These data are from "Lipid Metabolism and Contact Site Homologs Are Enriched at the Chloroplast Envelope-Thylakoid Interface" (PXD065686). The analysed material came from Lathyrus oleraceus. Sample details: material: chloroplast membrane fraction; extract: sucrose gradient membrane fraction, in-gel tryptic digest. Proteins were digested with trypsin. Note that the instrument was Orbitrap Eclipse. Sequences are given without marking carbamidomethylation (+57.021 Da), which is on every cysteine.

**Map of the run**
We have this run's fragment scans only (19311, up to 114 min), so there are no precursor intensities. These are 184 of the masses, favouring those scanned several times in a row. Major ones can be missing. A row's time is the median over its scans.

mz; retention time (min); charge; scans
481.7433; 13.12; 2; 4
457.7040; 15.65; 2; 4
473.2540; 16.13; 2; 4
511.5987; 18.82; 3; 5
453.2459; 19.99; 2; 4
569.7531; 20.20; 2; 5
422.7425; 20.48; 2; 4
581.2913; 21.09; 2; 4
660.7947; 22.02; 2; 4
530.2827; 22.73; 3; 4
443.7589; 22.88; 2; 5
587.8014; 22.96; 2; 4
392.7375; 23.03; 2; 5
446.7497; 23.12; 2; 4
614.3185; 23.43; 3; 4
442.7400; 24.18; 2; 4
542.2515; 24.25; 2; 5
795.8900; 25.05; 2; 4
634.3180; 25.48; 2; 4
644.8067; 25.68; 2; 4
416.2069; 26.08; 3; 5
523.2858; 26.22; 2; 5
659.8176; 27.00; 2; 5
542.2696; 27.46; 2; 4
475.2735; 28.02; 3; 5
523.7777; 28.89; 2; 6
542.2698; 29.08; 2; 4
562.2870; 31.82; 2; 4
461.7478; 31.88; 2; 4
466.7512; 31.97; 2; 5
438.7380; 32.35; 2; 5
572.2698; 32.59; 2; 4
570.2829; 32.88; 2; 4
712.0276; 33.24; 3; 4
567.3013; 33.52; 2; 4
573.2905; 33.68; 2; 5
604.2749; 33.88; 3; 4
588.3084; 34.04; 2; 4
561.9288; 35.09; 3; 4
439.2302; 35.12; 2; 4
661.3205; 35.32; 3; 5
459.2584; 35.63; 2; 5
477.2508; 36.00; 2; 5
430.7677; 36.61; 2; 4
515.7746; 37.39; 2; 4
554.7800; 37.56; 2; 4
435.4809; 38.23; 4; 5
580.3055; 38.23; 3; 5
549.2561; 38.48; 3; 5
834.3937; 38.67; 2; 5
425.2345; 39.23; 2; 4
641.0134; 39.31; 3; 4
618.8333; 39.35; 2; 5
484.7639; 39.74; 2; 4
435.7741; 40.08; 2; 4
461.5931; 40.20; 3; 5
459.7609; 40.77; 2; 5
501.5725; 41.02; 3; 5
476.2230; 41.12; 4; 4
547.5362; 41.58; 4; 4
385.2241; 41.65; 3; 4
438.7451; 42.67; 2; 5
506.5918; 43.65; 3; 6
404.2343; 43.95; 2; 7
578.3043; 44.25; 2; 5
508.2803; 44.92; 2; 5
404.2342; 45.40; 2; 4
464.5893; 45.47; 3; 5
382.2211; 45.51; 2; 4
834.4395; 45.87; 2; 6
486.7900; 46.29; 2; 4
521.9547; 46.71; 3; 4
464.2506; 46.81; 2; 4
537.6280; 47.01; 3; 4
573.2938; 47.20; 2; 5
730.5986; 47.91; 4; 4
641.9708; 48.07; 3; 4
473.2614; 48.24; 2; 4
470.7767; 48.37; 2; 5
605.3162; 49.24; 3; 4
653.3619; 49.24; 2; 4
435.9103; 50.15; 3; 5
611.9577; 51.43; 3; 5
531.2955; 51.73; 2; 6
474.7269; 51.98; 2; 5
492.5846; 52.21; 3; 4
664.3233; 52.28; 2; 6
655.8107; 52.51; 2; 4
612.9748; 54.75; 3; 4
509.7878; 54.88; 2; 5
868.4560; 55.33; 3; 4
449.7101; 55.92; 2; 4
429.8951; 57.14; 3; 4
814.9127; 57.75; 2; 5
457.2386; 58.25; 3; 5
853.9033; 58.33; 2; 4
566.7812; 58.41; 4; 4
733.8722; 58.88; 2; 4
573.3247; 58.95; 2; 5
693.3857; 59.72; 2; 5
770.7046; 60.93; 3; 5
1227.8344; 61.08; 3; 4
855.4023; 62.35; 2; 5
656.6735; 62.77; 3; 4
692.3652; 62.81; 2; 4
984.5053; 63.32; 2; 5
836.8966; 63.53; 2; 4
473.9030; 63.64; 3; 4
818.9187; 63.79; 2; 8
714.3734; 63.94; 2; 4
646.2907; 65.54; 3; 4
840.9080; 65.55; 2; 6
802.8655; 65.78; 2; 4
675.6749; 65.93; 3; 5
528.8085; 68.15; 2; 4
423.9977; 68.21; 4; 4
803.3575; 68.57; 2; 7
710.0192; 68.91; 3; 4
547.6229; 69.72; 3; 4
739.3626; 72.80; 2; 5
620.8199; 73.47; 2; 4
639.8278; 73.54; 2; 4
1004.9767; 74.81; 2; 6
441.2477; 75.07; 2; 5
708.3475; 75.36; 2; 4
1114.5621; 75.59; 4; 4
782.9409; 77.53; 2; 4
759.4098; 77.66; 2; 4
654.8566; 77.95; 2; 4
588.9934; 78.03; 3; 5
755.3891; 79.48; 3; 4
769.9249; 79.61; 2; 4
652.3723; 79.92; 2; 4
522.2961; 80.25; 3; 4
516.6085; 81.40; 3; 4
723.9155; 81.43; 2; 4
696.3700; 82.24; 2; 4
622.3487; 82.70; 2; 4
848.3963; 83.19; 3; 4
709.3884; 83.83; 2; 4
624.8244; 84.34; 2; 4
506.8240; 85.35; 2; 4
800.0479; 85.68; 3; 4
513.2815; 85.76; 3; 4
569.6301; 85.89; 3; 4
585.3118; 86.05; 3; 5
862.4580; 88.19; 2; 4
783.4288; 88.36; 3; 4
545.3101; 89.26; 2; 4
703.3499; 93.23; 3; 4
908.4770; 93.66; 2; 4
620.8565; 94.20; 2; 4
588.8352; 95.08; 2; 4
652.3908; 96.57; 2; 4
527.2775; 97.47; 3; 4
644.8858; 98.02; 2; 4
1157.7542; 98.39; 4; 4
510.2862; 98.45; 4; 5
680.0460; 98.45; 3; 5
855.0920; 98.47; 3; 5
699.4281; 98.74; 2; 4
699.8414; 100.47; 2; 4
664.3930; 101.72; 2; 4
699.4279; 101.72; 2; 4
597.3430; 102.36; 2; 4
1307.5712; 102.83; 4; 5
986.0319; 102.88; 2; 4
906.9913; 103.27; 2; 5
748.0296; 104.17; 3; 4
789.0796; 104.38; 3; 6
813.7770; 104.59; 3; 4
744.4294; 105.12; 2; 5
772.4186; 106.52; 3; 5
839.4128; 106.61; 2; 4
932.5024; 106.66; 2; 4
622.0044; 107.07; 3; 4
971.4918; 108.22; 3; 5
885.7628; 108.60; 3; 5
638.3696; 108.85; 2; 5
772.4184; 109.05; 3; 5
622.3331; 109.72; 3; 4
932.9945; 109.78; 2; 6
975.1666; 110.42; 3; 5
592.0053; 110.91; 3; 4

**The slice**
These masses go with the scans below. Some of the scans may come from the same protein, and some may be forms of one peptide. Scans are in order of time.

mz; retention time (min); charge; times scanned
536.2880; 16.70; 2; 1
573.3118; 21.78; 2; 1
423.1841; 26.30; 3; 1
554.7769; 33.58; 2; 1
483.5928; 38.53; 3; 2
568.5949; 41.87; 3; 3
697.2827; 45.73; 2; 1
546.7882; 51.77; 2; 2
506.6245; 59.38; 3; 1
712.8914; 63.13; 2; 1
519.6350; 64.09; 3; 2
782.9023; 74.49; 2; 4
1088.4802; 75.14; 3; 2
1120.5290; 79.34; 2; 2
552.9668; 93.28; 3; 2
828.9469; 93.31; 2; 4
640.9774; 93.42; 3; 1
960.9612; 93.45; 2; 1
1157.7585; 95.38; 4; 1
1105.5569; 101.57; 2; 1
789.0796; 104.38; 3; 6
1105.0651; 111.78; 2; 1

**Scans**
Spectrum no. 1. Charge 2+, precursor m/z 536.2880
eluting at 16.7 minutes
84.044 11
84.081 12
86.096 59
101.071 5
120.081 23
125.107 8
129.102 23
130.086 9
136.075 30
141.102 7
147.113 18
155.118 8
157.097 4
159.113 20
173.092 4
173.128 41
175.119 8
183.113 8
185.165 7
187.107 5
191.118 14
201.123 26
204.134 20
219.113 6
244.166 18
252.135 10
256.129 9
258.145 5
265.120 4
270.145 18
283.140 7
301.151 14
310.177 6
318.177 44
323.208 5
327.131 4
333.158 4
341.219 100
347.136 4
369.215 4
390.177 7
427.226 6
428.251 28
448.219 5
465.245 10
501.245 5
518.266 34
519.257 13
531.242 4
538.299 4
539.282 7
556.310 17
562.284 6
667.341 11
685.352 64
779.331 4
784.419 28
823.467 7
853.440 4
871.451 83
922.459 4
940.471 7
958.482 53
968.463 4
Peak assignments:
| m/z | ion |
|---|---|
| 147.113 | y1 +K |
| 244.166 | y2 +P |
| 341.219 | y3 +P |
| 428.251 | y4 +S |
| 556.310 | y5 +Q |
| 685.352 | y6 +E |
| 784.419 | y7 +V |
| 871.451 | y8 +S |
| 958.482 | y9 +S |
| 201.123 | b2 +LS |
| 129.102 | y1-H2O |
| 130.086 | y1-NH3 |
| 323.208 | y3-H2O |
| 538.299 | y5-H2O |
| 539.282 | y5-NH3 |
| 667.341 | y6-H2O |
| 853.440 | y8-H2O |
| 427.226 | y8-H2O++ |
| 940.471 | y9-H2O |
| 183.113 | b2-H2O |
| 270.145 | b3-H2O |
| 369.215 | b4-H2O |
| 173.128 | a2 |
| 159.113 | SV-CO internal |
| 187.107 | SV internal |
| 84.044 | immonium E-H2O |
| 84.081 | immonium K-NH3 |
| 86.096 | immonium L/I |
| 101.071 | immonium Q |
Possible peptides:
#1 LSSVEQSPPK [0.99]
From: SOUL heme-binding family protein (KIW84_010657, A0A9D5BA31)

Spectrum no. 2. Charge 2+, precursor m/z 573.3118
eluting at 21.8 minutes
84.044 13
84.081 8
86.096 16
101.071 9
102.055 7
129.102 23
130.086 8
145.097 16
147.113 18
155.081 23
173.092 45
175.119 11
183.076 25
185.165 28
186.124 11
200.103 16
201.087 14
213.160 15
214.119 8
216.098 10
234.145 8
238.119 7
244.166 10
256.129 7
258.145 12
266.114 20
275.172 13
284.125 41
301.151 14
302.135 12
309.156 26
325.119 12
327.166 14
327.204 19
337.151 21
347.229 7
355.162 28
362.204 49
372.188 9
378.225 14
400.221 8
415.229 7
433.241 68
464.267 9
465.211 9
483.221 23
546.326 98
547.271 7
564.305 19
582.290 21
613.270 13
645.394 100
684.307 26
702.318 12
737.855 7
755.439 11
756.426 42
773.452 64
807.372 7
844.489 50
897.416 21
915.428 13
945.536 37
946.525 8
Peak assignments:
| m/z | ion |
|---|---|
| 147.113 | y1 +K |
| 645.394 | y5 |
| 372.188 | b5 |
| 129.102 | y1-H2O |
| 130.086 | y1-NH3 |
| 756.426 | y6-H2O |
| 483.221 | b6-H2O |
| 564.305 | p-H2O++ |
| 84.044 | immonium E-H2O |
| 84.081 | immonium K-NH3 |
| 86.096 | immonium L/I |
| 101.071 | immonium Q |
| 102.055 | immonium E |
Possible peptides:
#1 GGIGSEQEIKK [0.40]
From: Protein kinase domain-containing protein (KIW84_015916, A0A9D5H115), if the peptide is right

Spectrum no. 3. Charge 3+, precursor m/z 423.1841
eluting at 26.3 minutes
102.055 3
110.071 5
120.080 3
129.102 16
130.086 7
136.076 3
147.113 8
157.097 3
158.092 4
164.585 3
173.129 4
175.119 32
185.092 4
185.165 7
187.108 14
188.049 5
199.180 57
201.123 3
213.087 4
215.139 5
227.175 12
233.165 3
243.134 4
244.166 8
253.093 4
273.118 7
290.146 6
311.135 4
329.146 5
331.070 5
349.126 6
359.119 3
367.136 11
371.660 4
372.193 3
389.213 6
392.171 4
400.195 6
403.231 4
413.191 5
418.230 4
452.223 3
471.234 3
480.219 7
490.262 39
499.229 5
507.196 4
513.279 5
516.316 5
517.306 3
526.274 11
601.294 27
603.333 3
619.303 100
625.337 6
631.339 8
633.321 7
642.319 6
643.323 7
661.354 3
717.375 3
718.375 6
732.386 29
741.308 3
Peak assignments: none made
Possible peptides: no confident match

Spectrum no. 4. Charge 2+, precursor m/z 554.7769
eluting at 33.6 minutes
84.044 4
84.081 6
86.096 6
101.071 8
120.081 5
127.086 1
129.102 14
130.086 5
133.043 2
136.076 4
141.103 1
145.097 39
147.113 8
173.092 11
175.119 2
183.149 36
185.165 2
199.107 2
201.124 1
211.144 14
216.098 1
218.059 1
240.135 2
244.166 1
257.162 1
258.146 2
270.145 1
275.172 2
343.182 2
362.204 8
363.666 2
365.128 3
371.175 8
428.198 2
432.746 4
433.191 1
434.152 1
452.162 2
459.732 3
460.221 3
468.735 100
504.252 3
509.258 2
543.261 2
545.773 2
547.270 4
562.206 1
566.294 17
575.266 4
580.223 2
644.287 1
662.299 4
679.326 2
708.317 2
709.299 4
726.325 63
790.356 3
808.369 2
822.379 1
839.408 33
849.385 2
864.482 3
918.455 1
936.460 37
Peak assignments:
| m/z | ion |
|---|---|
| 147.113 | y1 +K |
| 275.172 | y2 +Q |
| 362.204 | y3 +S |
| 566.294 | y5 +GF |
| 726.325 | y6 +C |
| 363.666 | y6++ |
| 839.408 | y7 +L |
| 936.460 | y8 +P |
| 468.735 | y8++ |
| 504.252 | y9++ +A |
| 173.092 | b2 +TA |
| 270.145 | b3 +P |
| 543.261 | b5 +LC |
| 129.102 | y1-H2O |
| 130.086 | y1-NH3 |
| 257.162 | y2-H2O |
| 258.146 | y2-NH3 |
| 708.317 | y6-H2O |
| 709.299 | y6-NH3 |
| 822.379 | y7-NH3 |
| 918.455 | y8-H2O |
| 459.732 | y8-H2O++ |
| 460.221 | y8-NH3++ |
| 145.097 | a2 |
| 545.773 | p-H2O++ |
| 183.149 | PL-CO internal |
| 211.144 | PL internal |
| 216.098 | SQ internal |
| 218.059 | CG internal |
| 365.128 | CGF internal |
| 371.175 | PLC internal |
| 428.198 | PLCG internal |
| 452.162 | CGFS internal |
| 575.266 | PLCGF internal |
| 662.299 | PLCGFS internal |
| 84.044 | immonium Q-NH3 |
| 84.081 | immonium K-NH3 |
| 86.096 | immonium L/I |
| 101.071 | immonium Q |
| 120.081 | immonium F |
| 133.043 | immonium C(cam) |
Possible peptides:
#1 TAPLCGFSQK [0.99]
From: Bifunctional monothiol glutaredoxin-S16 (KIW84_076692, A0A9D4VYI3)

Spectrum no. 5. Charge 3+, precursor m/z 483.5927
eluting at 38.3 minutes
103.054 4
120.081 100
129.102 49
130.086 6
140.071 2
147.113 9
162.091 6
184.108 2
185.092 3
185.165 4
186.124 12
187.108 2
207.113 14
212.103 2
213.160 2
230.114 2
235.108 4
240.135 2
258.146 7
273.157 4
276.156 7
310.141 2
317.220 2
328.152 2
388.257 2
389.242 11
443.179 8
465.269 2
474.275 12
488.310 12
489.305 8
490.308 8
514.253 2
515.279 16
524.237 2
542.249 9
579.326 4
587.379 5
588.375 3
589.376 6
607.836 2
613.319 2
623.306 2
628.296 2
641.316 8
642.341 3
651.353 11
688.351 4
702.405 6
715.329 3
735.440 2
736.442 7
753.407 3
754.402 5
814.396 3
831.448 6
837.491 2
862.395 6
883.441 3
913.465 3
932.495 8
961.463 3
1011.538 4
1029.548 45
Peak assignments:
| m/z | ion |
|---|---|
| 147.113 | y1 +K |
| 276.156 | y2 +E |
| 389.242 | y3 +L |
| 488.310 | y4 +V |
| 587.379 | y5 +V |
| 702.405 | y6 +D |
| 831.448 | y7 +E |
| 932.495 | y8 +T |
| 1029.548 | y9 +P |
| 515.279 | y9++ |
| 579.326 | y10++ +K |
| 607.836 | y11++ +G |
| 651.353 | y12++ +S |
| 235.108 | b2 +FS |
| 862.395 | b8 |
| 961.463 | b9 +V |
| 129.102 | y1-H2O |
| 130.086 | y1-NH3 |
| 258.146 | y2-H2O |
| 1011.538 | y9-H2O |
| 207.113 | a2 |
| 185.165 | VL-CO internal |
| 186.124 | GK internal |
| 213.160 | VL internal |
| 273.157 | SGK internal |
| 310.141 | PTE-H2O internal |
| 328.152 | PTE internal |
| 443.179 | PTED internal |
| 542.249 | PTEDV internal |
| 641.316 | PTEDVV internal |
| 120.081 | immonium F |
Possible peptides:
#1 FSGKPTEDVVLEK [0.99]
From: SOUL heme-binding family protein (KIW84_010657, A0A9D5BA31)
Probable co-eluting peptide: QTFVTAGIK/2 at m/z 482.78, with b2 230.114, y3 317.220, y4 388.257, y5 489.305, y6 588.375, y7 735.440

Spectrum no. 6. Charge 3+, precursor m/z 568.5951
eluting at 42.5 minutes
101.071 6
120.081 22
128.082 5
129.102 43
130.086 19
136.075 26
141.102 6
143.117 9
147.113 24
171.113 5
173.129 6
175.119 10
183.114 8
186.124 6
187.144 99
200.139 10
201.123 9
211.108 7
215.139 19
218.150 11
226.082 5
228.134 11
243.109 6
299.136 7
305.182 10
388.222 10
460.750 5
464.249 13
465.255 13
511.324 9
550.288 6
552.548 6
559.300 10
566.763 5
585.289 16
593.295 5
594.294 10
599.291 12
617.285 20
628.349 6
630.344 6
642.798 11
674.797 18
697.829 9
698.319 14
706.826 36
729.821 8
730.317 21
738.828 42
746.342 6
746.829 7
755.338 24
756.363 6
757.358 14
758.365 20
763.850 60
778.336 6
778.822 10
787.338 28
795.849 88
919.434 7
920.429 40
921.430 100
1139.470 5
Peak assignments:
| m/z | ion |
|---|---|
| 147.113 | y1 +K |
| 218.150 | y2 +A |
| 305.182 | y3 +S |
| 599.291 | y5 +FM[Oxidation] |
| 746.342 | y6 +F |
| 566.763 | y9++ +DRD |
| 617.285 | y10++ +T |
| 674.797 | y11++ +D |
| 738.828 | y12++ +Q |
| 795.849 | y13++ +N |
| 228.134 | b2 +IN |
| 129.102 | y1-H2O |
| 130.086 | y1-NH3 |
| 201.123 | y2-NH3 |
| 388.222 | y4-CH4SO |
| 585.289 | y10-CH4SO++ |
| 642.798 | y11-CH4SO++ |
| 706.826 | y12-CH4SO++ |
| 729.821 | y12-H2O++ |
| 730.317 | y12-NH3++ |
| 763.850 | y13-CH4SO++ |
| 787.338 | y13-NH3++ |
| 211.108 | b2-NH3 |
| 200.139 | a2 |
| 101.071 | immonium Q |
| 120.081 | immonium F |
Possible peptides:
#1 INQDTDRDFFM[Oxidation]SAK [0.99]
From: ATP-dependent Clp protease proteolytic subunit (KIW84_064407, A0A9D5AB12)

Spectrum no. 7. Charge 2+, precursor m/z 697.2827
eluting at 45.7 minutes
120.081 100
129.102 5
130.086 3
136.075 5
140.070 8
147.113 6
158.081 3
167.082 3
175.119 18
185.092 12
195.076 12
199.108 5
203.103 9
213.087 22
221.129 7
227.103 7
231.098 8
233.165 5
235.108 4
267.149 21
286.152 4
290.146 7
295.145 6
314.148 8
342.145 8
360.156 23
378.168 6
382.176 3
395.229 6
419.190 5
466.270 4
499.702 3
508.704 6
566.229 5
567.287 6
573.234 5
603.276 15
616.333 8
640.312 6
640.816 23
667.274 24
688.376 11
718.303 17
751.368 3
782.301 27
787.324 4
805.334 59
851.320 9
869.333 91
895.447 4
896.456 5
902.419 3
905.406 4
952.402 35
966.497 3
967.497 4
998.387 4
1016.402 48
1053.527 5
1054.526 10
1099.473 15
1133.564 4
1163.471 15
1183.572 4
Peak assignments:
| m/z | ion |
|---|---|
| 175.119 | y1 +R |
| 290.146 | y2 +D |
| 419.190 | y3 +E |
| 566.229 | y4 +M[Oxidation] |
| 667.274 | y5 +T |
| 782.301 | y6 +D |
| 869.333 | y7 +S |
| 1016.402 | y8 +F |
| 508.704 | y8++ |
| 1163.471 | y9 +F |
| 231.098 | b2 +ET |
| 378.168 | b3 +F |
| 603.276 | y5-CH4SO |
| 718.303 | y6-CH4SO |
| 805.334 | y7-CH4SO |
| 851.320 | y7-H2O |
| 952.402 | y8-CH4SO |
| 998.387 | y8-H2O |
| 499.702 | y8-H2O++ |
| 1099.473 | y9-CH4SO |
| 573.234 | y9-H2O++ |
| 213.087 | b2-H2O |
| 360.156 | b3-H2O |
| 203.103 | a2 |
| 235.108 | FS internal |
| 267.149 | FF-CO internal |
| 295.145 | FF internal |
| 382.176 | FFS internal |
| 120.081 | immonium F |
Possible peptides:
#1 ETFFSDTM[Oxidation]EDR [0.99]
From: AB hydrolase-1 domain-containing protein (KIW84_036225, A0A9D5B6Q8)

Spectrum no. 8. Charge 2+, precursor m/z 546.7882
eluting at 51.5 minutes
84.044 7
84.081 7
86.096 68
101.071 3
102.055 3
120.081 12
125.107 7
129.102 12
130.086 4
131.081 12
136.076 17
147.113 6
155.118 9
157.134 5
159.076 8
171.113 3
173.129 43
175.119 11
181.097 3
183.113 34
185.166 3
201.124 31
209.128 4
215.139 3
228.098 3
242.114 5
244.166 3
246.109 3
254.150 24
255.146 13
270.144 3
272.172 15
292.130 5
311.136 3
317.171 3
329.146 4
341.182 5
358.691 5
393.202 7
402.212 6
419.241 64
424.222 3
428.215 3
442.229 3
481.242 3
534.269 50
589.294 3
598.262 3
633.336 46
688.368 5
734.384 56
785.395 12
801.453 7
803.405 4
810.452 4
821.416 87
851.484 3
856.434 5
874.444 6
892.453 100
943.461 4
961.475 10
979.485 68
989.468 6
Peak assignments:
| m/z | ion |
|---|---|
| 175.119 | y1 +R |
| 272.172 | y2 +P |
| 419.241 | y3 +F |
| 534.269 | y4 +D |
| 633.336 | y5 +V |
| 317.171 | y5++ |
| 734.384 | y6 +T |
| 892.453 | y8 +AS |
| 979.485 | y9 +S |
| 201.124 | b2 +LS |
| 255.146 | y2-NH3 |
| 402.212 | y3-NH3 |
| 358.691 | y6-H2O++ |
| 874.444 | y8-H2O |
| 961.475 | y9-H2O |
| 481.242 | y9-H2O++ |
| 183.113 | b2-H2O |
| 254.150 | b3-H2O |
| 341.182 | b4-H2O |
| 442.229 | b5-H2O |
| 173.129 | a2 |
| 244.166 | a3 |
| 131.081 | SA-CO internal |
| 159.076 | SA internal |
| 228.098 | SAS-H2O internal |
| 246.109 | SAS internal |
| 86.096 | immonium L/I |
| 120.081 | immonium F |
Possible peptides:
#1 LSASTVDFPR [0.99]
From: Carotenoid 9,10(9',10')-cleavage dioxygenase 1 (CCD1, Q8LP17)

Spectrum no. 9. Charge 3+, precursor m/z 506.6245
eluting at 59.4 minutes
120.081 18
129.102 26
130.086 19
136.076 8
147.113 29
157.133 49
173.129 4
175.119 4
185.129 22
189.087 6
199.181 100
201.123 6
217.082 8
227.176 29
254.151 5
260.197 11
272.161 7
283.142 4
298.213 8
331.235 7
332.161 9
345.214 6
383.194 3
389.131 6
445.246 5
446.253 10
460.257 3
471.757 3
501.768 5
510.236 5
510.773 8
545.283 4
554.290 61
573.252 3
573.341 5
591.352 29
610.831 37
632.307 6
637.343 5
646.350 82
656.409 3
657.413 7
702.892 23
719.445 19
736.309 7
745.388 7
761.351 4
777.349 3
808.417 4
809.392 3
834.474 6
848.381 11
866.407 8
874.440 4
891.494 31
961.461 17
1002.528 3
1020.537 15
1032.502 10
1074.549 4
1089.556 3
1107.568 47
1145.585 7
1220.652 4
Peak assignments:
| m/z | ion |
|---|---|
| 147.113 | y1 +K |
| 260.197 | y2 +I |
| 331.235 | y3 +A |
| 591.352 | y5 +PY |
| 719.445 | y6 +K |
| 834.474 | y7 +D |
| 891.494 | y8 +G |
| 446.253 | y8++ |
| 1020.537 | y9 +E |
| 510.773 | y9++ |
| 1107.568 | y10 +S |
| 554.290 | y10++ |
| 1220.652 | y11 +L |
| 610.831 | y11++ |
| 646.350 | y12++ +A |
| 702.892 | y13++ +L |
| 227.176 | b2 +LL |
| 298.213 | b3 +A |
| 129.102 | y1-H2O |
| 130.086 | y1-NH3 |
| 1002.528 | y9-H2O |
| 501.768 | y9-H2O++ |
| 1089.556 | y10-H2O |
| 545.283 | y10-H2O++ |
| 637.343 | y12-H2O++ |
| 199.181 | a2 |
| 157.133 | LA-CO internal |
| 173.129 | LS-CO internal |
| 185.129 | LA internal |
| 189.087 | SE-CO internal |
| 201.123 | LS internal |
| 217.082 | SE internal |
| 254.151 | ALS-H2O internal |
| 272.161 | ALS internal |
| 332.161 | PYA internal |
| 389.131 | SEGD internal |
| 445.246 | PYAI internal |
| 460.257 | KPYA internal |
| 136.076 | immonium Y |
Possible peptides:
#1 LLALSEGDKPYAIK [0.99]
From: Carotenoid 9,10(9',10')-cleavage dioxygenase 1 (CCD1, Q8LP17)

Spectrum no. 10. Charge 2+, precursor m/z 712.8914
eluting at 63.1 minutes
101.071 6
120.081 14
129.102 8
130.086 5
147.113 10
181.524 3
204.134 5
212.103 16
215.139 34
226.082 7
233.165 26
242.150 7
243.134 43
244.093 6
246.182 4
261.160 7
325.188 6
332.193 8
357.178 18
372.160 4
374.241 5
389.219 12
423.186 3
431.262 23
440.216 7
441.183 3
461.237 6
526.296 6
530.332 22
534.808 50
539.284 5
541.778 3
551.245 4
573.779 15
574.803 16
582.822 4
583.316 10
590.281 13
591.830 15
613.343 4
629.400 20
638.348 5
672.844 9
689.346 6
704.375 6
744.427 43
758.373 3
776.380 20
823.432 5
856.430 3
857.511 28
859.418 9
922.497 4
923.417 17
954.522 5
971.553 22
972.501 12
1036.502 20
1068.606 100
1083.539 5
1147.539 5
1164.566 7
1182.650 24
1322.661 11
Peak assignments:
| m/z | ion |
|---|---|
| 147.113 | y1 +K |
| 246.182 | y2 +V |
| 374.241 | y4 +GA |
| 431.262 | y5 +G |
| 530.332 | y6 +V |
| 629.400 | y7 +V |
| 744.427 | y8 +D |
| 857.511 | y9 +L |
| 971.553 | y10 +N |
| 1068.606 | y11 +P |
| 534.808 | y11++ |
| 1182.650 | y12 +N |
| 591.830 | y12++ |
| 243.134 | b2 +LE |
| 357.178 | b3 +N |
| 129.102 | y1-H2O |
| 130.086 | y1-NH3 |
| 954.522 | y10-NH3 |
| 526.296 | y11-NH3++ |
| 582.822 | y12-H2O++ |
| 583.316 | y12-NH3++ |
| 551.245 | b5-NH3 |
| 215.139 | a2 |
| 704.375 | p-NH3++ |
| 212.103 | NP internal |
| 226.082 | EN-H2O internal |
| 244.093 | EN internal |
| 325.188 | PNL internal |
| 440.216 | PNLD internal |
| 539.284 | PNLDV internal |
| 638.348 | PNLDVV internal |
Possible peptides:
#1 LENPNLDVVGGAVK [0.99]
From: Carotenoid 9,10(9',10')-cleavage dioxygenase 1 (CCD1, Q8LP17)
Probable co-eluting peptide: FLQLM[Oxidation]SVEEGAGK/2 at m/z 712.86, with y2 204.134, b2 261.160, y4 332.193, b3 389.219, y5 461.237, y6 590.281, y7 689.346, y8 776.380, y9 923.417, y10 1036.502, y11 1164.566

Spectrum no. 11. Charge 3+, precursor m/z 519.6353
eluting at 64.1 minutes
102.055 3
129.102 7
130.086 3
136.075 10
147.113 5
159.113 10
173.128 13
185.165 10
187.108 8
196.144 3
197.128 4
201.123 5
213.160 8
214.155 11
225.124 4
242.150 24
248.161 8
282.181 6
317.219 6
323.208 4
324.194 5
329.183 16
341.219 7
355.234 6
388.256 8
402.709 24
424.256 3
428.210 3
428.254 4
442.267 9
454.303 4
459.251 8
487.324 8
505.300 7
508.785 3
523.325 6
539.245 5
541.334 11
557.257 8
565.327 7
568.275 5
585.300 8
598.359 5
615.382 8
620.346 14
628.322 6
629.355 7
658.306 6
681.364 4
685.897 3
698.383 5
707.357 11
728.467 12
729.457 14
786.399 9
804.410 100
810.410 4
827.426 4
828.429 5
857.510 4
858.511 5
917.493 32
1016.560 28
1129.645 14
Peak assignments:
| m/z | ion |
|---|---|
| 147.113 | y1 +K |
| 248.161 | y2 +T |
| 505.300 | y4 +KE |
| 707.357 | y6 +SD |
| 804.410 | y7 +P |
| 402.709 | y7++ |
| 917.493 | y8 +L |
| 459.251 | y8++ |
| 1016.560 | y9 +V |
| 508.785 | y9++ |
| 1129.645 | y10 +I |
| 565.327 | y10++ |
| 629.355 | y11++ +Q |
| 685.897 | y12++ +I |
| 187.108 | b2 +VS |
| 428.254 | b4 +IQ |
| 541.334 | b5 +I |
| 129.102 | y1-H2O |
| 130.086 | y1-NH3 |
| 786.399 | y7-H2O |
| 620.346 | y11-H2O++ |
| 282.181 | b3-H2O |
| 523.325 | b5-H2O |
| 159.113 | a2 |
| 173.128 | SI-CO internal |
| 185.165 | IV-CO internal |
| 201.123 | SI internal |
| 213.160 | IV internal |
| 214.155 | IQ-CO internal |
| 242.150 | IQ internal |
| 329.183 | SIQ internal |
| 341.219 | QIV internal |
| 355.234 | IQI internal |
| 442.267 | SIQI internal |
| 454.303 | IQIV internal |
| 557.257 | PSDKE internal |
| 658.306 | PSDKET internal |
| 102.055 | immonium E |
Possible peptides:
#1 VSIQIVLPSDKETK [0.99]
From: SOUL heme-binding family protein (KIW84_010657, A0A9D5BA31)

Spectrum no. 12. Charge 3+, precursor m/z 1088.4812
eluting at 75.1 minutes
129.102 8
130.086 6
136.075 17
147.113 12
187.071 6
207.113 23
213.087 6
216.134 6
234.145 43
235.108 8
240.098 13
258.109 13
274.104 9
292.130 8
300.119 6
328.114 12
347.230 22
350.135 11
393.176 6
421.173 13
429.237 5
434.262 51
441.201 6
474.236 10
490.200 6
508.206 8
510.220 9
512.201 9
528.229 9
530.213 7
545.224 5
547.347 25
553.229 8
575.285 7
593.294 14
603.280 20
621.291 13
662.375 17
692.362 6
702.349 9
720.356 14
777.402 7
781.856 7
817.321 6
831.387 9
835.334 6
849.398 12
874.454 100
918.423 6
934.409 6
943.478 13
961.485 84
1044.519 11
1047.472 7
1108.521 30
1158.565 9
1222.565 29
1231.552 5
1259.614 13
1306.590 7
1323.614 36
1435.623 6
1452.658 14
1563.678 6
Peak assignments:
| m/z | ion |
|---|---|
| 147.113 | y1 +K |
| 234.145 | y2 +S |
| 347.230 | y3 +L |
| 434.262 | y4 +S |
| 547.347 | y5 +L |
| 662.375 | y6 +D |
| 777.402 | y7 +D |
| 874.454 | y8 +P |
| 961.485 | y9 +S |
| 1108.521 | y10 +M[Oxidation] |
| 1222.565 | y11 +N |
| 1323.614 | y12 +T |
| 1452.658 | y13 +E |
| 934.409 | y17++ |
| 235.108 | b2 +AY |
| 292.130 | b3 +G |
| 421.173 | b4 +E |
| 508.206 | b5 +S |
| 621.291 | b6 +I |
| 720.356 | b7 +V |
| 849.398 | b8 +E |
| 129.102 | y1-H2O |
| 130.086 | y1-NH3 |
| 216.134 | y2-H2O |
| 943.478 | y9-H2O |
| 1044.519 | y10-CH4SO |
| 1158.565 | y11-CH4SO |
| 1259.614 | y12-CH4SO |
| 1306.590 | y12-NH3 |
| 1435.623 | y13-NH3 |
| 1563.678 | y14-NH3 |
| 781.856 | y14-H2O++ |
| 603.280 | b6-H2O |
| 702.349 | b7-H2O |
| 831.387 | b8-H2O |
| 918.423 | b9-H2O |
| 1047.472 | b10-H2O |
| 207.113 | a2 |
| 393.176 | a4 |
| 593.294 | a6 |
| 692.362 | a7 |
| 187.071 | GE internal |
| 213.087 | PD internal |
| 240.098 | EQ-H2O internal |
| 258.109 | EQ internal |
| 274.104 | GES internal |
| 300.119 | SPD internal |
| 328.114 | PDD internal |
| 350.135 | YGE internal |
| 429.237 | ESIV internal |
| 441.201 | PDDL internal |
| 528.229 | PDDLS internal |
| 136.075 | immonium Y |
Possible peptides:
#1 AYGESIVESETTESAEQETNM[Oxidation]SPDDLSLSK [0.99]
From: ATG8-interacting protein 1 (KIW84_033597, A0A9D4XWB6)

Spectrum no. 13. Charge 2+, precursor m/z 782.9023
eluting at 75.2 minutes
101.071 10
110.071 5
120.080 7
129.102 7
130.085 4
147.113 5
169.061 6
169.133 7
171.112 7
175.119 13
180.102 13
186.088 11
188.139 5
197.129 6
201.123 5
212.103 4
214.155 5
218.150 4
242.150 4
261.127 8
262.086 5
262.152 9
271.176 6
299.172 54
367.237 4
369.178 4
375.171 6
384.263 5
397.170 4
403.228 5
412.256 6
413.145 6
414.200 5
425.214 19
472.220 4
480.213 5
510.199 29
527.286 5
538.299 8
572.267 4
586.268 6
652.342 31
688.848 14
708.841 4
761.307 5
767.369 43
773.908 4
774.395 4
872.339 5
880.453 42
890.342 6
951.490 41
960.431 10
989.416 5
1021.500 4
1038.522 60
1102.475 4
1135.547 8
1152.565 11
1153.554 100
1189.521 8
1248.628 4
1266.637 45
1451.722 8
Peak assignments: none made
Possible peptides: unknown

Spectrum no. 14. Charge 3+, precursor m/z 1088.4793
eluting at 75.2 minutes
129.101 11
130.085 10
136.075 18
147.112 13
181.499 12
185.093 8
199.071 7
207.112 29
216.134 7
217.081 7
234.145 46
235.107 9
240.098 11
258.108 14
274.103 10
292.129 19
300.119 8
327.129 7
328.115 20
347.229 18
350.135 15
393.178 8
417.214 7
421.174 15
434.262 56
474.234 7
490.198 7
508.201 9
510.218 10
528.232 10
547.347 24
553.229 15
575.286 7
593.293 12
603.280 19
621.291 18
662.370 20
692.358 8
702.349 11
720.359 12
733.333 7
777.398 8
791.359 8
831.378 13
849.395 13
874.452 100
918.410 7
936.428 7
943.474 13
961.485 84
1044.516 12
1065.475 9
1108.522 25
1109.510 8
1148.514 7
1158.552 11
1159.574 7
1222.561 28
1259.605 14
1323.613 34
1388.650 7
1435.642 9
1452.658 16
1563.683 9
The same precursor as scan 12 and at about the same time. Shared peaks include that scan's y6, y7, y8, y9, y10, y11, y12 and y13.
Peak assignments:
| m/z | ion |
|---|---|
| 147.112 | y1 +K |
| 234.145 | y2 +S |
| 347.229 | y3 +L |
| 434.262 | y4 +S |
| 547.347 | y5 +L |
| 662.370 | y6 +D |
| 777.398 | y7 +D |
| 874.452 | y8 +P |
| 961.485 | y9 +S |
| 1108.522 | y10 +M[Oxidation] |
| 1222.561 | y11 +N |
| 1323.613 | y12 +T |
| 1452.658 | y13 +E |
| 235.107 | b2 +AY |
| 292.129 | b3 +G |
| 421.174 | b4 +E |
| 508.201 | b5 +S |
| 621.291 | b6 +I |
| 720.359 | b7 +V |
| 849.395 | b8 +E |
| 936.428 | b9 +S |
| 1065.475 | b10 +E |
| 129.101 | y1-H2O |
| 130.085 | y1-NH3 |
| 216.134 | y2-H2O |
| 943.474 | y9-H2O |
| 1044.516 | y10-CH4SO |
| 1259.605 | y12-CH4SO |
| 1388.650 | y13-CH4SO |
| 1435.642 | y13-NH3 |
| 1563.683 | y14-NH3 |
| 490.198 | b5-H2O |
| 603.280 | b6-H2O |
| 702.349 | b7-H2O |
| 831.378 | b8-H2O |
| 918.410 | b9-H2O |
| 1148.514 | b11-H2O |
| 207.112 | a2 |
| 393.178 | a4 |
| 593.293 | a6 |
| 692.358 | a7 |
| 185.093 | SP internal |
| 199.071 | ES-H2O internal |
| 217.081 | ES internal |
| 240.098 | EQ-H2O internal |
| 258.108 | EQ internal |
| 274.103 | GES internal |
| 300.119 | SPD internal |
| 328.115 | PDD internal |
| 350.135 | YGE internal |
| 528.232 | PDDLS internal |
| 136.075 | immonium Y |
Possible peptides:
#1 AYGESIVESETTESAEQETNM[Oxidation]SPDDLSLSK [0.99]
From: ATG8-interacting protein 1 (KIW84_033597, A0A9D4XWB6)

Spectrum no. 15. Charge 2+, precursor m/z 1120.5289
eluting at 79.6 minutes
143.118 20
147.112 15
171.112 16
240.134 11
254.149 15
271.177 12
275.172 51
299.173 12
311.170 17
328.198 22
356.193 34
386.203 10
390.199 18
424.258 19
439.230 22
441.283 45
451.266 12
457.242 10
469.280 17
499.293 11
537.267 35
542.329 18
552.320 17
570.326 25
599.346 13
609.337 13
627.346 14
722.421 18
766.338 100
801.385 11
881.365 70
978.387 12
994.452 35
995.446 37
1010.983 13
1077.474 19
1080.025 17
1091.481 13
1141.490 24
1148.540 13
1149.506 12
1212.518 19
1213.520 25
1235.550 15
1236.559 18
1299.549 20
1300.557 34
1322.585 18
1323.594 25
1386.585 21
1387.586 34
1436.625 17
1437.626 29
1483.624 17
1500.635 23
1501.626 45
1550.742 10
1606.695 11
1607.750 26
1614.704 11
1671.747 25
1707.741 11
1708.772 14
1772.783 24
Peak assignments:
| m/z | ion |
|---|---|
| 147.112 | y1 +K |
| 275.172 | y3 +GA |
| 390.199 | y4 +D |
| 537.267 | y5 +F |
| 766.338 | y8 +GGD |
| 881.365 | y9 +D |
| 994.452 | y10 +I |
| 1141.490 | y11 +M[Oxidation] |
| 1212.518 | y12 +A |
| 1299.549 | y13 +S |
| 1386.585 | y14 +S |
| 1500.635 | y15 +N |
| 171.112 | b2 +GL |
| 299.173 | b4 +AG |
| 356.193 | b5 +G |
| 469.280 | b6 +L |
| 570.326 | b7 +T |
| 627.346 | b8 +G |
| 1235.550 | y13-CH4SO |
| 1322.585 | y14-CH4SO |
| 1436.625 | y15-CH4SO |
| 451.266 | b6-H2O |
| 552.320 | b7-H2O |
| 609.337 | b8-H2O |
| 722.421 | b9-H2O |
| 143.118 | a2 |
| 271.177 | a4 |
| 328.198 | a5 |
| 441.283 | a6 |
| 542.329 | a7 |
| 386.203 | TGLN internal |
| 1213.520 | y12 13C |
| 1236.559 | y13-CH4SO 13C |
| 1323.594 | y14-CH4SO 13C |
| 1387.586 | y14 13C |
| 1437.626 | y15-CH4SO 13C |
Possible peptides:
#1 GLAGGLTGLNSSAM[Oxidation]IDGGDFDGAK [0.99]
From: Protochlorophyllide reductase, chloroplastic (3PCR, Q01289)

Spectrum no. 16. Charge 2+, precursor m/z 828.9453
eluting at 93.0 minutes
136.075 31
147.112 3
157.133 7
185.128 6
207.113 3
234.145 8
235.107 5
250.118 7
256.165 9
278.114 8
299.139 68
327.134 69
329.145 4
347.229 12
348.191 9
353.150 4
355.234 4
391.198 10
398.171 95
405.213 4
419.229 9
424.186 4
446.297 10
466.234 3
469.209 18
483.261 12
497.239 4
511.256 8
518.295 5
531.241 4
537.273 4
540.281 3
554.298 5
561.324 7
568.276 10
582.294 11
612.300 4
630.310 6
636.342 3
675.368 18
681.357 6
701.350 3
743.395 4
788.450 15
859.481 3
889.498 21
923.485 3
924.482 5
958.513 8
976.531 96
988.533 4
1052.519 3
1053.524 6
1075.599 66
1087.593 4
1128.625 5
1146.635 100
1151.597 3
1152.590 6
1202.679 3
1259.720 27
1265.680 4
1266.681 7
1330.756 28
Peak assignments:
| m/z | ion |
|---|---|
| 147.112 | y1 +K |
| 234.145 | y2 +S |
| 347.229 | y3 +L |
| 446.297 | y4 +V |
| 561.324 | y5 +D |
| 675.368 | y6 +N |
| 788.450 | y7 +L |
| 889.498 | y8 +T |
| 976.531 | y9 +S |
| 1075.599 | y10 +V |
| 1146.635 | y11 +A |
| 1259.720 | y12 +I |
| 1330.756 | y13 +A |
| 327.134 | b2 +YY |
| 398.171 | b3 +A |
| 511.256 | b4 +I |
| 582.294 | b5 +A |
| 681.357 | b6 +V |
| 958.513 | y9-H2O |
| 1128.625 | y11-H2O |
| 299.139 | a2 |
| 483.261 | a4 |
| 554.298 | a5 |
| 157.133 | AI-CO internal |
| 185.128 | AI internal |
| 207.113 | YA-CO internal |
| 235.107 | YA internal |
| 256.165 | AIA internal |
| 329.145 | NDV internal |
| 348.191 | YAI internal |
| 355.234 | AIAV internal |
| 419.229 | YAIA internal |
| 136.075 | immonium Y |
Possible peptides:
#1 YYAIAVSTLNDVLSK [0.99]
From: 16 kDa subunit of oxygen evolving system of photosystem II (psbQ, Q7Y1T5)

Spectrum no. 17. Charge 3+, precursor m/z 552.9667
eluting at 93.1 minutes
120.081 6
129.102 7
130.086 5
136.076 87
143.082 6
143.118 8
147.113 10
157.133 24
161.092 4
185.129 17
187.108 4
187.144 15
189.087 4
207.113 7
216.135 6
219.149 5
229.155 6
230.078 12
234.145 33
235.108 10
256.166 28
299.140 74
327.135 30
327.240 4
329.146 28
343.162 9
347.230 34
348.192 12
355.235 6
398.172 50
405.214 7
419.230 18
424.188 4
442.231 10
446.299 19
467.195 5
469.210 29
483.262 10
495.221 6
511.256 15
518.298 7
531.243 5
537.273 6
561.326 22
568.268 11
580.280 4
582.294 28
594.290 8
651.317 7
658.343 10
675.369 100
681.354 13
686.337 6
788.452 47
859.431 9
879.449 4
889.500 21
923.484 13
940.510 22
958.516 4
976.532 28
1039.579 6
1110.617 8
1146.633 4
Same neutral mass as scan 16, in a different charge state and at about the same time. The peaks in common include scan 16's y3, y4, y5, y6, y7, y8, y9 and y11.
Peak assignments:
| m/z | ion |
|---|---|
| 147.113 | y1 +K |
| 234.145 | y2 +S |
| 347.230 | y3 +L |
| 446.299 | y4 +V |
| 561.326 | y5 +D |
| 675.369 | y6 +N |
| 788.452 | y7 +L |
| 889.500 | y8 +T |
| 976.532 | y9 +S |
| 1146.633 | y11 +AV |
| 327.135 | b2 +YY |
| 398.172 | b3 +A |
| 511.256 | b4 +I |
| 582.294 | b5 +A |
| 129.102 | y1-H2O |
| 130.086 | y1-NH3 |
| 216.135 | y2-H2O |
| 658.343 | y6-NH3 |
| 958.516 | y9-H2O |
| 299.140 | a2 |
| 483.262 | a4 |
| 157.133 | AI-CO internal |
| 161.092 | ST-CO internal |
| 185.129 | AI internal |
| 187.108 | VS internal |
| 189.087 | ST internal |
| 207.113 | YA-CO internal |
| 230.078 | ND internal |
| 235.108 | YA internal |
| 256.166 | AIA internal |
| 329.146 | NDV internal |
| 343.162 | LND internal |
| 348.192 | YAI internal |
| 355.235 | AIAV internal |
| 419.230 | YAIA internal |
| 442.231 | LNDV internal |
| 136.076 | immonium Y |
Possible peptides:
#1 YYAIAVSTLNDVLSK [0.99]
From: 16 kDa subunit of oxygen evolving system of photosystem II (psbQ, Q7Y1T5)

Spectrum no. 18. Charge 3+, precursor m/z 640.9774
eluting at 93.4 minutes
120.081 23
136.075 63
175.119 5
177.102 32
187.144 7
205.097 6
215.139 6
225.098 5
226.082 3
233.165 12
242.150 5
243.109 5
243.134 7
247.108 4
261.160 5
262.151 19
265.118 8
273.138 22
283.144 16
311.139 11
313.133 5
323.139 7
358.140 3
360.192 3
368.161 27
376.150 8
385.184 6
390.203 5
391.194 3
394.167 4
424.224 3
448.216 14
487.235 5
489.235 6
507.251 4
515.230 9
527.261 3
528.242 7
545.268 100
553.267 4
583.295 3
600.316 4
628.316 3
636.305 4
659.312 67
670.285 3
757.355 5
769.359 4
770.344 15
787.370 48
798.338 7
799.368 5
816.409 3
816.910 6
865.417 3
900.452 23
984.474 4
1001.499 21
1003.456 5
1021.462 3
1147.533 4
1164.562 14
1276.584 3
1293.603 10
Peak assignments:
| m/z | ion |
|---|---|
| 175.119 | y1 +R |
| 262.151 | y2 +S |
| 391.194 | y3 +E |
| 448.216 | y4 +G |
| 545.268 | y5 +P |
| 273.138 | y5++ |
| 659.312 | y6 +N |
| 787.370 | y7 +Q |
| 900.452 | y8 +L |
| 1001.499 | y9 +T |
| 1164.562 | y10 +Y |
| 1293.603 | y11 +E |
| 205.097 | b2 +GF |
| 368.161 | b3 +Y |
| 515.230 | b4 +F |
| 628.316 | b5 +I |
| 757.355 | b6 +E |
| 1021.462 | b8 +YT |
| 527.261 | y5-H2O |
| 528.242 | y5-NH3 |
| 769.359 | y7-H2O |
| 770.344 | y7-NH3 |
| 385.184 | y7-H2O++ |
| 984.474 | y9-NH3 |
| 1147.533 | y10-NH3 |
| 1276.584 | y11-NH3 |
| 1003.456 | b8-H2O |
| 177.102 | a2 |
| 487.235 | a4 |
| 600.316 | a5 |
| 187.144 | TL-CO internal |
| 215.139 | TL internal |
| 233.165 | FI-CO internal |
| 242.150 | LQ internal |
| 243.109 | QN internal |
| 243.134 | IE internal |
| 247.108 | YT-H2O internal |
| 261.160 | FI internal |
| 265.118 | YT internal |
| 283.144 | FY-CO internal |
| 311.139 | FY internal |
| 390.203 | FIE internal |
| 424.224 | YFI internal |
| 553.267 | YFIE internal |
| 120.081 | immonium F |
| 136.075 | immonium Y |
Possible peptides:
#1 GFYFIEYTLQNPGESR [0.99]
From: PsbP domain-containing protein 3 (KIW84_050260, A0A9D4WJ57)

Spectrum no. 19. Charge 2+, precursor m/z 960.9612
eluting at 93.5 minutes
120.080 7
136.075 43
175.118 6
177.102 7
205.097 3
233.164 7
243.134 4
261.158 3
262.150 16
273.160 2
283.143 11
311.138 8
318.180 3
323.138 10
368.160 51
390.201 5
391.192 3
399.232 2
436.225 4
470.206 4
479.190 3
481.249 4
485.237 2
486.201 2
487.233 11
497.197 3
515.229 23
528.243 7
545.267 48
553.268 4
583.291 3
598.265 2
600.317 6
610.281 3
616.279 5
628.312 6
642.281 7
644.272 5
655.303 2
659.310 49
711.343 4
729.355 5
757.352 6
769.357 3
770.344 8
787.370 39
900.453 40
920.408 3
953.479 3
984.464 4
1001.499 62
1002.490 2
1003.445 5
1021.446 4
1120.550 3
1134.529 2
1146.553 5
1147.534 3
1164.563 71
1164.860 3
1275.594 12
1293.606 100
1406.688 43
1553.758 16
Same neutral mass as scan 18, in a different charge state and at about the same time. Recurring here: scan 18's y3, y5, y6, y7, y8, y9, y10 and y11.
Peak assignments:
| m/z | ion |
|---|---|
| 175.118 | y1 +R |
| 262.150 | y2 +S |
| 391.192 | y3 +E |
| 545.267 | y5 +PG |
| 659.310 | y6 +N |
| 787.370 | y7 +Q |
| 900.453 | y8 +L |
| 1001.499 | y9 +T |
| 1164.563 | y10 +Y |
| 1293.606 | y11 +E |
| 1406.688 | y12 +I |
| 1553.758 | y13 +F |
| 205.097 | b2 +GF |
| 368.160 | b3 +Y |
| 515.229 | b4 +F |
| 628.312 | b5 +I |
| 757.352 | b6 +E |
| 528.243 | y5-NH3 |
| 642.281 | y6-NH3 |
| 769.357 | y7-H2O |
| 770.344 | y7-NH3 |
| 984.464 | y9-NH3 |
| 1146.553 | y10-H2O |
| 1147.534 | y10-NH3 |
| 1275.594 | y11-H2O |
| 1003.445 | b8-H2O |
| 177.102 | a2 |
| 487.233 | a4 |
| 600.317 | a5 |
| 729.355 | a6 |
| 233.164 | FI-CO internal |
| 243.134 | IE internal |
| 261.158 | FI internal |
| 283.143 | FY-CO internal |
| 311.138 | FY internal |
| 390.201 | FIE internal |
| 553.268 | YFIE internal |
| 120.080 | immonium F |
| 136.075 | immonium Y |
Possible peptides:
#1 GFYFIEYTLQNPGESR [0.99]
From: PsbP domain-containing protein 3 (KIW84_050260, A0A9D4WJ57)

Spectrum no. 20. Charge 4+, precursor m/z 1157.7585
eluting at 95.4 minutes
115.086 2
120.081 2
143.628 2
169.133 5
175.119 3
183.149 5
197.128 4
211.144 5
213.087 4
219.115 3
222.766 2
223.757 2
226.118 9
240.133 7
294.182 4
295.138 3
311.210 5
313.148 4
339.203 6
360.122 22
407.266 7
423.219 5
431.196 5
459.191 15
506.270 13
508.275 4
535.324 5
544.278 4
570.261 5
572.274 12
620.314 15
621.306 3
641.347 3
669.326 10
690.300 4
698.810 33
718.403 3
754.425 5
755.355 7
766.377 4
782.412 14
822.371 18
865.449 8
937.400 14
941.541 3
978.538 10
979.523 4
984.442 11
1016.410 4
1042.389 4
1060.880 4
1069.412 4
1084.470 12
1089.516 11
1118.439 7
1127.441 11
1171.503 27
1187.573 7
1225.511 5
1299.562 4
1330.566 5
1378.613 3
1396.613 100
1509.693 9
Peak assignments: none made
Possible peptides: unidentified

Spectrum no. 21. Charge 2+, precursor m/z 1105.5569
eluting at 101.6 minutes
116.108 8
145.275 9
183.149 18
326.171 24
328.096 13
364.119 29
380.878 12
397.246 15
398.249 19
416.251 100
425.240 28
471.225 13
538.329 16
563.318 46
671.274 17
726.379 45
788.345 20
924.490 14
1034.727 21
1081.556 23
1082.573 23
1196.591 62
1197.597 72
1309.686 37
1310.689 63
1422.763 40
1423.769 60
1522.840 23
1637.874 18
Peak assignments:
| m/z | ion |
|---|---|
| 416.251 | y4 |
| 563.318 | y5 +F |
| 726.379 | y6 +Y |
| 1081.556 | y10 |
| 1196.591 | y11 +N[Deamidated] |
| 1309.686 | y12 +I |
| 1422.763 | y13 +L |
| 364.119 | b3 +SEM[Oxidation] |
| 788.345 | b7 |
| 671.274 | b6-H2O |
| 326.171 | PLD internal |
| 425.240 | PLDV internal |
| 1197.597 | y11 13C |
| 1423.769 | y13 13C |
Possible peptides:
#1 SEM[Oxidation]PLDVLIN[Deamidated]NAAVYFPTAK [0.80]
#2 SEM[Oxidation]PLDVLINN[Deamidated]AAVYFPTAK [0.05]
From: Protochlorophyllide reductase, chloroplastic (3PCR, Q01289)

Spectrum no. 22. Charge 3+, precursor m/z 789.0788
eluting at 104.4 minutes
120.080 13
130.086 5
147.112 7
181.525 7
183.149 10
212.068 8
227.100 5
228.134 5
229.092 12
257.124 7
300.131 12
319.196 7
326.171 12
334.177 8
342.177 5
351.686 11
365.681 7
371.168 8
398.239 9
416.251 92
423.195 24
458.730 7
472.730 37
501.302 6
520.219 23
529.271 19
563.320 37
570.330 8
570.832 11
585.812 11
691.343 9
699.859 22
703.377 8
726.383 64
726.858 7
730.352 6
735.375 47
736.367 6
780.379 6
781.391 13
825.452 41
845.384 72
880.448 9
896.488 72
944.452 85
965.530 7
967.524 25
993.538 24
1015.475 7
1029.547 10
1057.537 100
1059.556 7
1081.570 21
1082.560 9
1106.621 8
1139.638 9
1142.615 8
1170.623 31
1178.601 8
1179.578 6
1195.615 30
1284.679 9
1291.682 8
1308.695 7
Peak assignments:
| m/z | ion |
|---|---|
| 147.112 | y1 +K |
| 319.196 | y3 +TA |
| 416.251 | y4 +P |
| 563.320 | y5 +F |
| 726.383 | y6 +Y |
| 825.452 | y7 +V |
| 896.488 | y8 +A |
| 967.524 | y9 +A |
| 1081.570 | y10 +N |
| 1195.615 | y11 +N |
| 1308.695 | y12 +I |
| 520.219 | b4 |
| 730.352 | b6 +PL |
| 365.681 | b6++ |
| 845.384 | b7 +D |
| 423.195 | b7++ |
| 944.452 | b8 +V |
| 472.730 | b8++ |
| 1057.537 | b9 +L |
| 529.271 | b9++ |
| 1170.623 | b10 +I |
| 585.812 | b10++ |
| 699.859 | b12++ +NN |
| 735.375 | b13++ +A |
| 130.086 | y1-NH3 |
| 398.239 | y4-H2O |
| 300.131 | b5-H2O++ |
| 880.448 | b8-CH4SO |
| 993.538 | b9-CH4SO |
| 1106.621 | b10-CH4SO |
| 691.343 | b12-NH3++ |
| 726.858 | b13-NH3++ |
| 1029.547 | a9 |
| 228.134 | IN internal |
| 229.092 | NN internal |
| 257.124 | NAA internal |
| 326.171 | PLD internal |
| 334.177 | AVY internal |
| 342.177 | INN internal |
| 371.168 | NNAA internal |
| 120.080 | immonium F |
Possible peptides:
#1 RSEM[Oxidation]PLDVLINNAAVYFPTAK [0.99]
From: Protochlorophyllide reductase, chloroplastic (3PCR, Q01289)

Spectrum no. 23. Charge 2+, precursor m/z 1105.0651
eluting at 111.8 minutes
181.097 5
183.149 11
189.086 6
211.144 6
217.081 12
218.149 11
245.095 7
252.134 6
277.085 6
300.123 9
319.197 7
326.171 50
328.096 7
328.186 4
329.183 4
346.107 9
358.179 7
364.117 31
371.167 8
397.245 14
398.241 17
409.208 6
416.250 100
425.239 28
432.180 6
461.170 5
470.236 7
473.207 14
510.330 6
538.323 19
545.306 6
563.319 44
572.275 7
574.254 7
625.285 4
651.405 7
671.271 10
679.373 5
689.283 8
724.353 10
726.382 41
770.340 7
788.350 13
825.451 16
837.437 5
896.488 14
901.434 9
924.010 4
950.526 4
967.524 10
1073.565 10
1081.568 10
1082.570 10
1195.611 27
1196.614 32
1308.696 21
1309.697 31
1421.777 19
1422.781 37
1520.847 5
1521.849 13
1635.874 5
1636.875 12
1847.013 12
Against scan 22, this peptide measures about 156.10 Da lighter. Recurring here: that scan's y5, y6, y7, y8, y9, y10, y11 and y12. Moved by the same mass: scan 22's b4 to 364.117 (b3 here), b6 to 574.254 (b5 here), b7 to 689.283 (b6 here), b8 to 788.350 (b7 here), b9 to 901.434 (b8 here).
Peak assignments:
| m/z | ion |
|---|---|
| 218.149 | y2 +AK |
| 319.197 | y3 +T |
| 416.250 | y4 +P |
| 563.319 | y5 +F |
| 726.382 | y6 +Y |
| 825.451 | y7 +V |
| 896.488 | y8 +A |
| 967.524 | y9 +A |
| 1081.568 | y10 +N |
| 1195.611 | y11 +N |
| 1308.696 | y12 +I |
| 1421.777 | y13 +L |
| 1520.847 | y14 +V |
| 1635.874 | y15 +D |
| 217.081 | b2 +SE |
| 364.117 | b3 +M[Oxidation] |
| 461.170 | b4 +P |
| 574.254 | b5 +L |
| 689.283 | b6 +D |
| 788.350 | b7 +V |
| 901.434 | b8 +L |
| 398.241 | y4-H2O |
| 545.306 | y5-H2O |
| 346.107 | b3-H2O |
| 625.285 | b6-CH4SO |
| 671.271 | b6-H2O |
| 724.353 | b7-CH4SO |
| 770.340 | b7-H2O |
| 837.437 | b8-CH4SO |
| 950.526 | b9-CH4SO |
| 189.086 | a2 |
| 183.149 | PL-CO internal |
| 211.144 | PL internal |
| 245.095 | M[Oxidation]P internal |
| 277.085 | EM[Oxidation] internal |
| 326.171 | PLD internal |
| 328.186 | LDV internal |
| 358.179 | M[Oxidation]PL internal |
| 371.167 | NNAA internal |
| 425.239 | PLDV internal |
| 473.207 | M[Oxidation]PLD internal |
| 538.323 | PLDVL internal |
| 651.405 | PLDVLI internal |
| 1082.570 | y10 13C |
| 1196.614 | y11 13C |
| 1309.697 | y12 13C |
Possible peptides:
#1 SEM[Oxidation]PLDVLINNAAVYFPTAK [0.99]
From: Protochlorophyllide reductase, chloroplastic (3PCR, Q01289)

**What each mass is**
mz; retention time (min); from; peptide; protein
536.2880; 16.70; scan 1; LSSVEQSPPK; SOUL heme-binding family protein (A0A9D5BA31)
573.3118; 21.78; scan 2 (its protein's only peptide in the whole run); GGIGSEQEIKK (only a guess); Protein kinase domain-containing protein (A0A9D5H115), if the peptide is right (rests on one peptide)
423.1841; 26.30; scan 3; unassigned; -
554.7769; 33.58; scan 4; TAPLCGFSQK; Bifunctional monothiol glutaredoxin-S16 (A0A9D4VYI3)
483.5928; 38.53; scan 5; FSGKPTEDVVLEK; SOUL heme-binding family protein (A0A9D5BA31)
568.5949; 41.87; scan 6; INQDTDRDFFM[Oxidation]SAK; ATP-dependent Clp protease proteolytic subunit (A0A9D5AB12)
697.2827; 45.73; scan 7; ETFFSDTM[Oxidation]EDR; AB hydrolase-1 domain-containing protein (A0A9D5B6Q8)
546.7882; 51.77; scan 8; LSASTVDFPR; CCD1
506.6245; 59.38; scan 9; LLALSEGDKPYAIK; CCD1
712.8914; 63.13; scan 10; LENPNLDVVGGAVK; CCD1
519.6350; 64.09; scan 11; VSIQIVLPSDKETK; SOUL heme-binding family protein (A0A9D5BA31)
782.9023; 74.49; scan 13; unassigned; -
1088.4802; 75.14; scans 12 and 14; AYGESIVESETTESAEQETNM[Oxidation]SPDDLSLSK; ATG8-interacting protein 1 (A0A9D4XWB6)
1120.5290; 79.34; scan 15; GLAGGLTGLNSSAM[Oxidation]IDGGDFDGAK; 3PCR
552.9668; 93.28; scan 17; YYAIAVSTLNDVLSK; psbQ
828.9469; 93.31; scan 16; YYAIAVSTLNDVLSK; psbQ
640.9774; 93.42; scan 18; GFYFIEYTLQNPGESR; PsbP domain-containing protein 3 (A0A9D4WJ57)
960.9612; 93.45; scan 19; GFYFIEYTLQNPGESR; PsbP domain-containing protein 3 (A0A9D4WJ57)
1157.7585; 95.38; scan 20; unassigned; -
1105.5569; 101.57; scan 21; SEM[Oxidation]PLDVLIN[Deamidated]NAAVYFPTAK (site uncertain); 3PCR
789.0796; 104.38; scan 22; RSEM[Oxidation]PLDVLINNAAVYFPTAK; 3PCR
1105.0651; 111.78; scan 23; SEM[Oxidation]PLDVLINNAAVYFPTAK; 3PCR

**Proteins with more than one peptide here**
- Scans 1, 5 and 11: 3 peptides of SOUL heme-binding family protein (KIW84_010657, A0A9D5BA31). These scans cover residues 60-69, 291-304 and 329-341 of its 390 residues.
- Scans 8, 9 and 10: 3 peptides of Carotenoid 9,10(9',10')-cleavage dioxygenase 1 (CCD1, Q8LP17). These scans cover residues 183-196, 354-367 and 394-403 of its 541 residues.
- Scans 15, 21, 22 and 23: 3 peptides of Protochlorophyllide reductase, chloroplastic (3PCR, Q01289). These scans cover residues 160-180 and 249-272 of its 399 residues.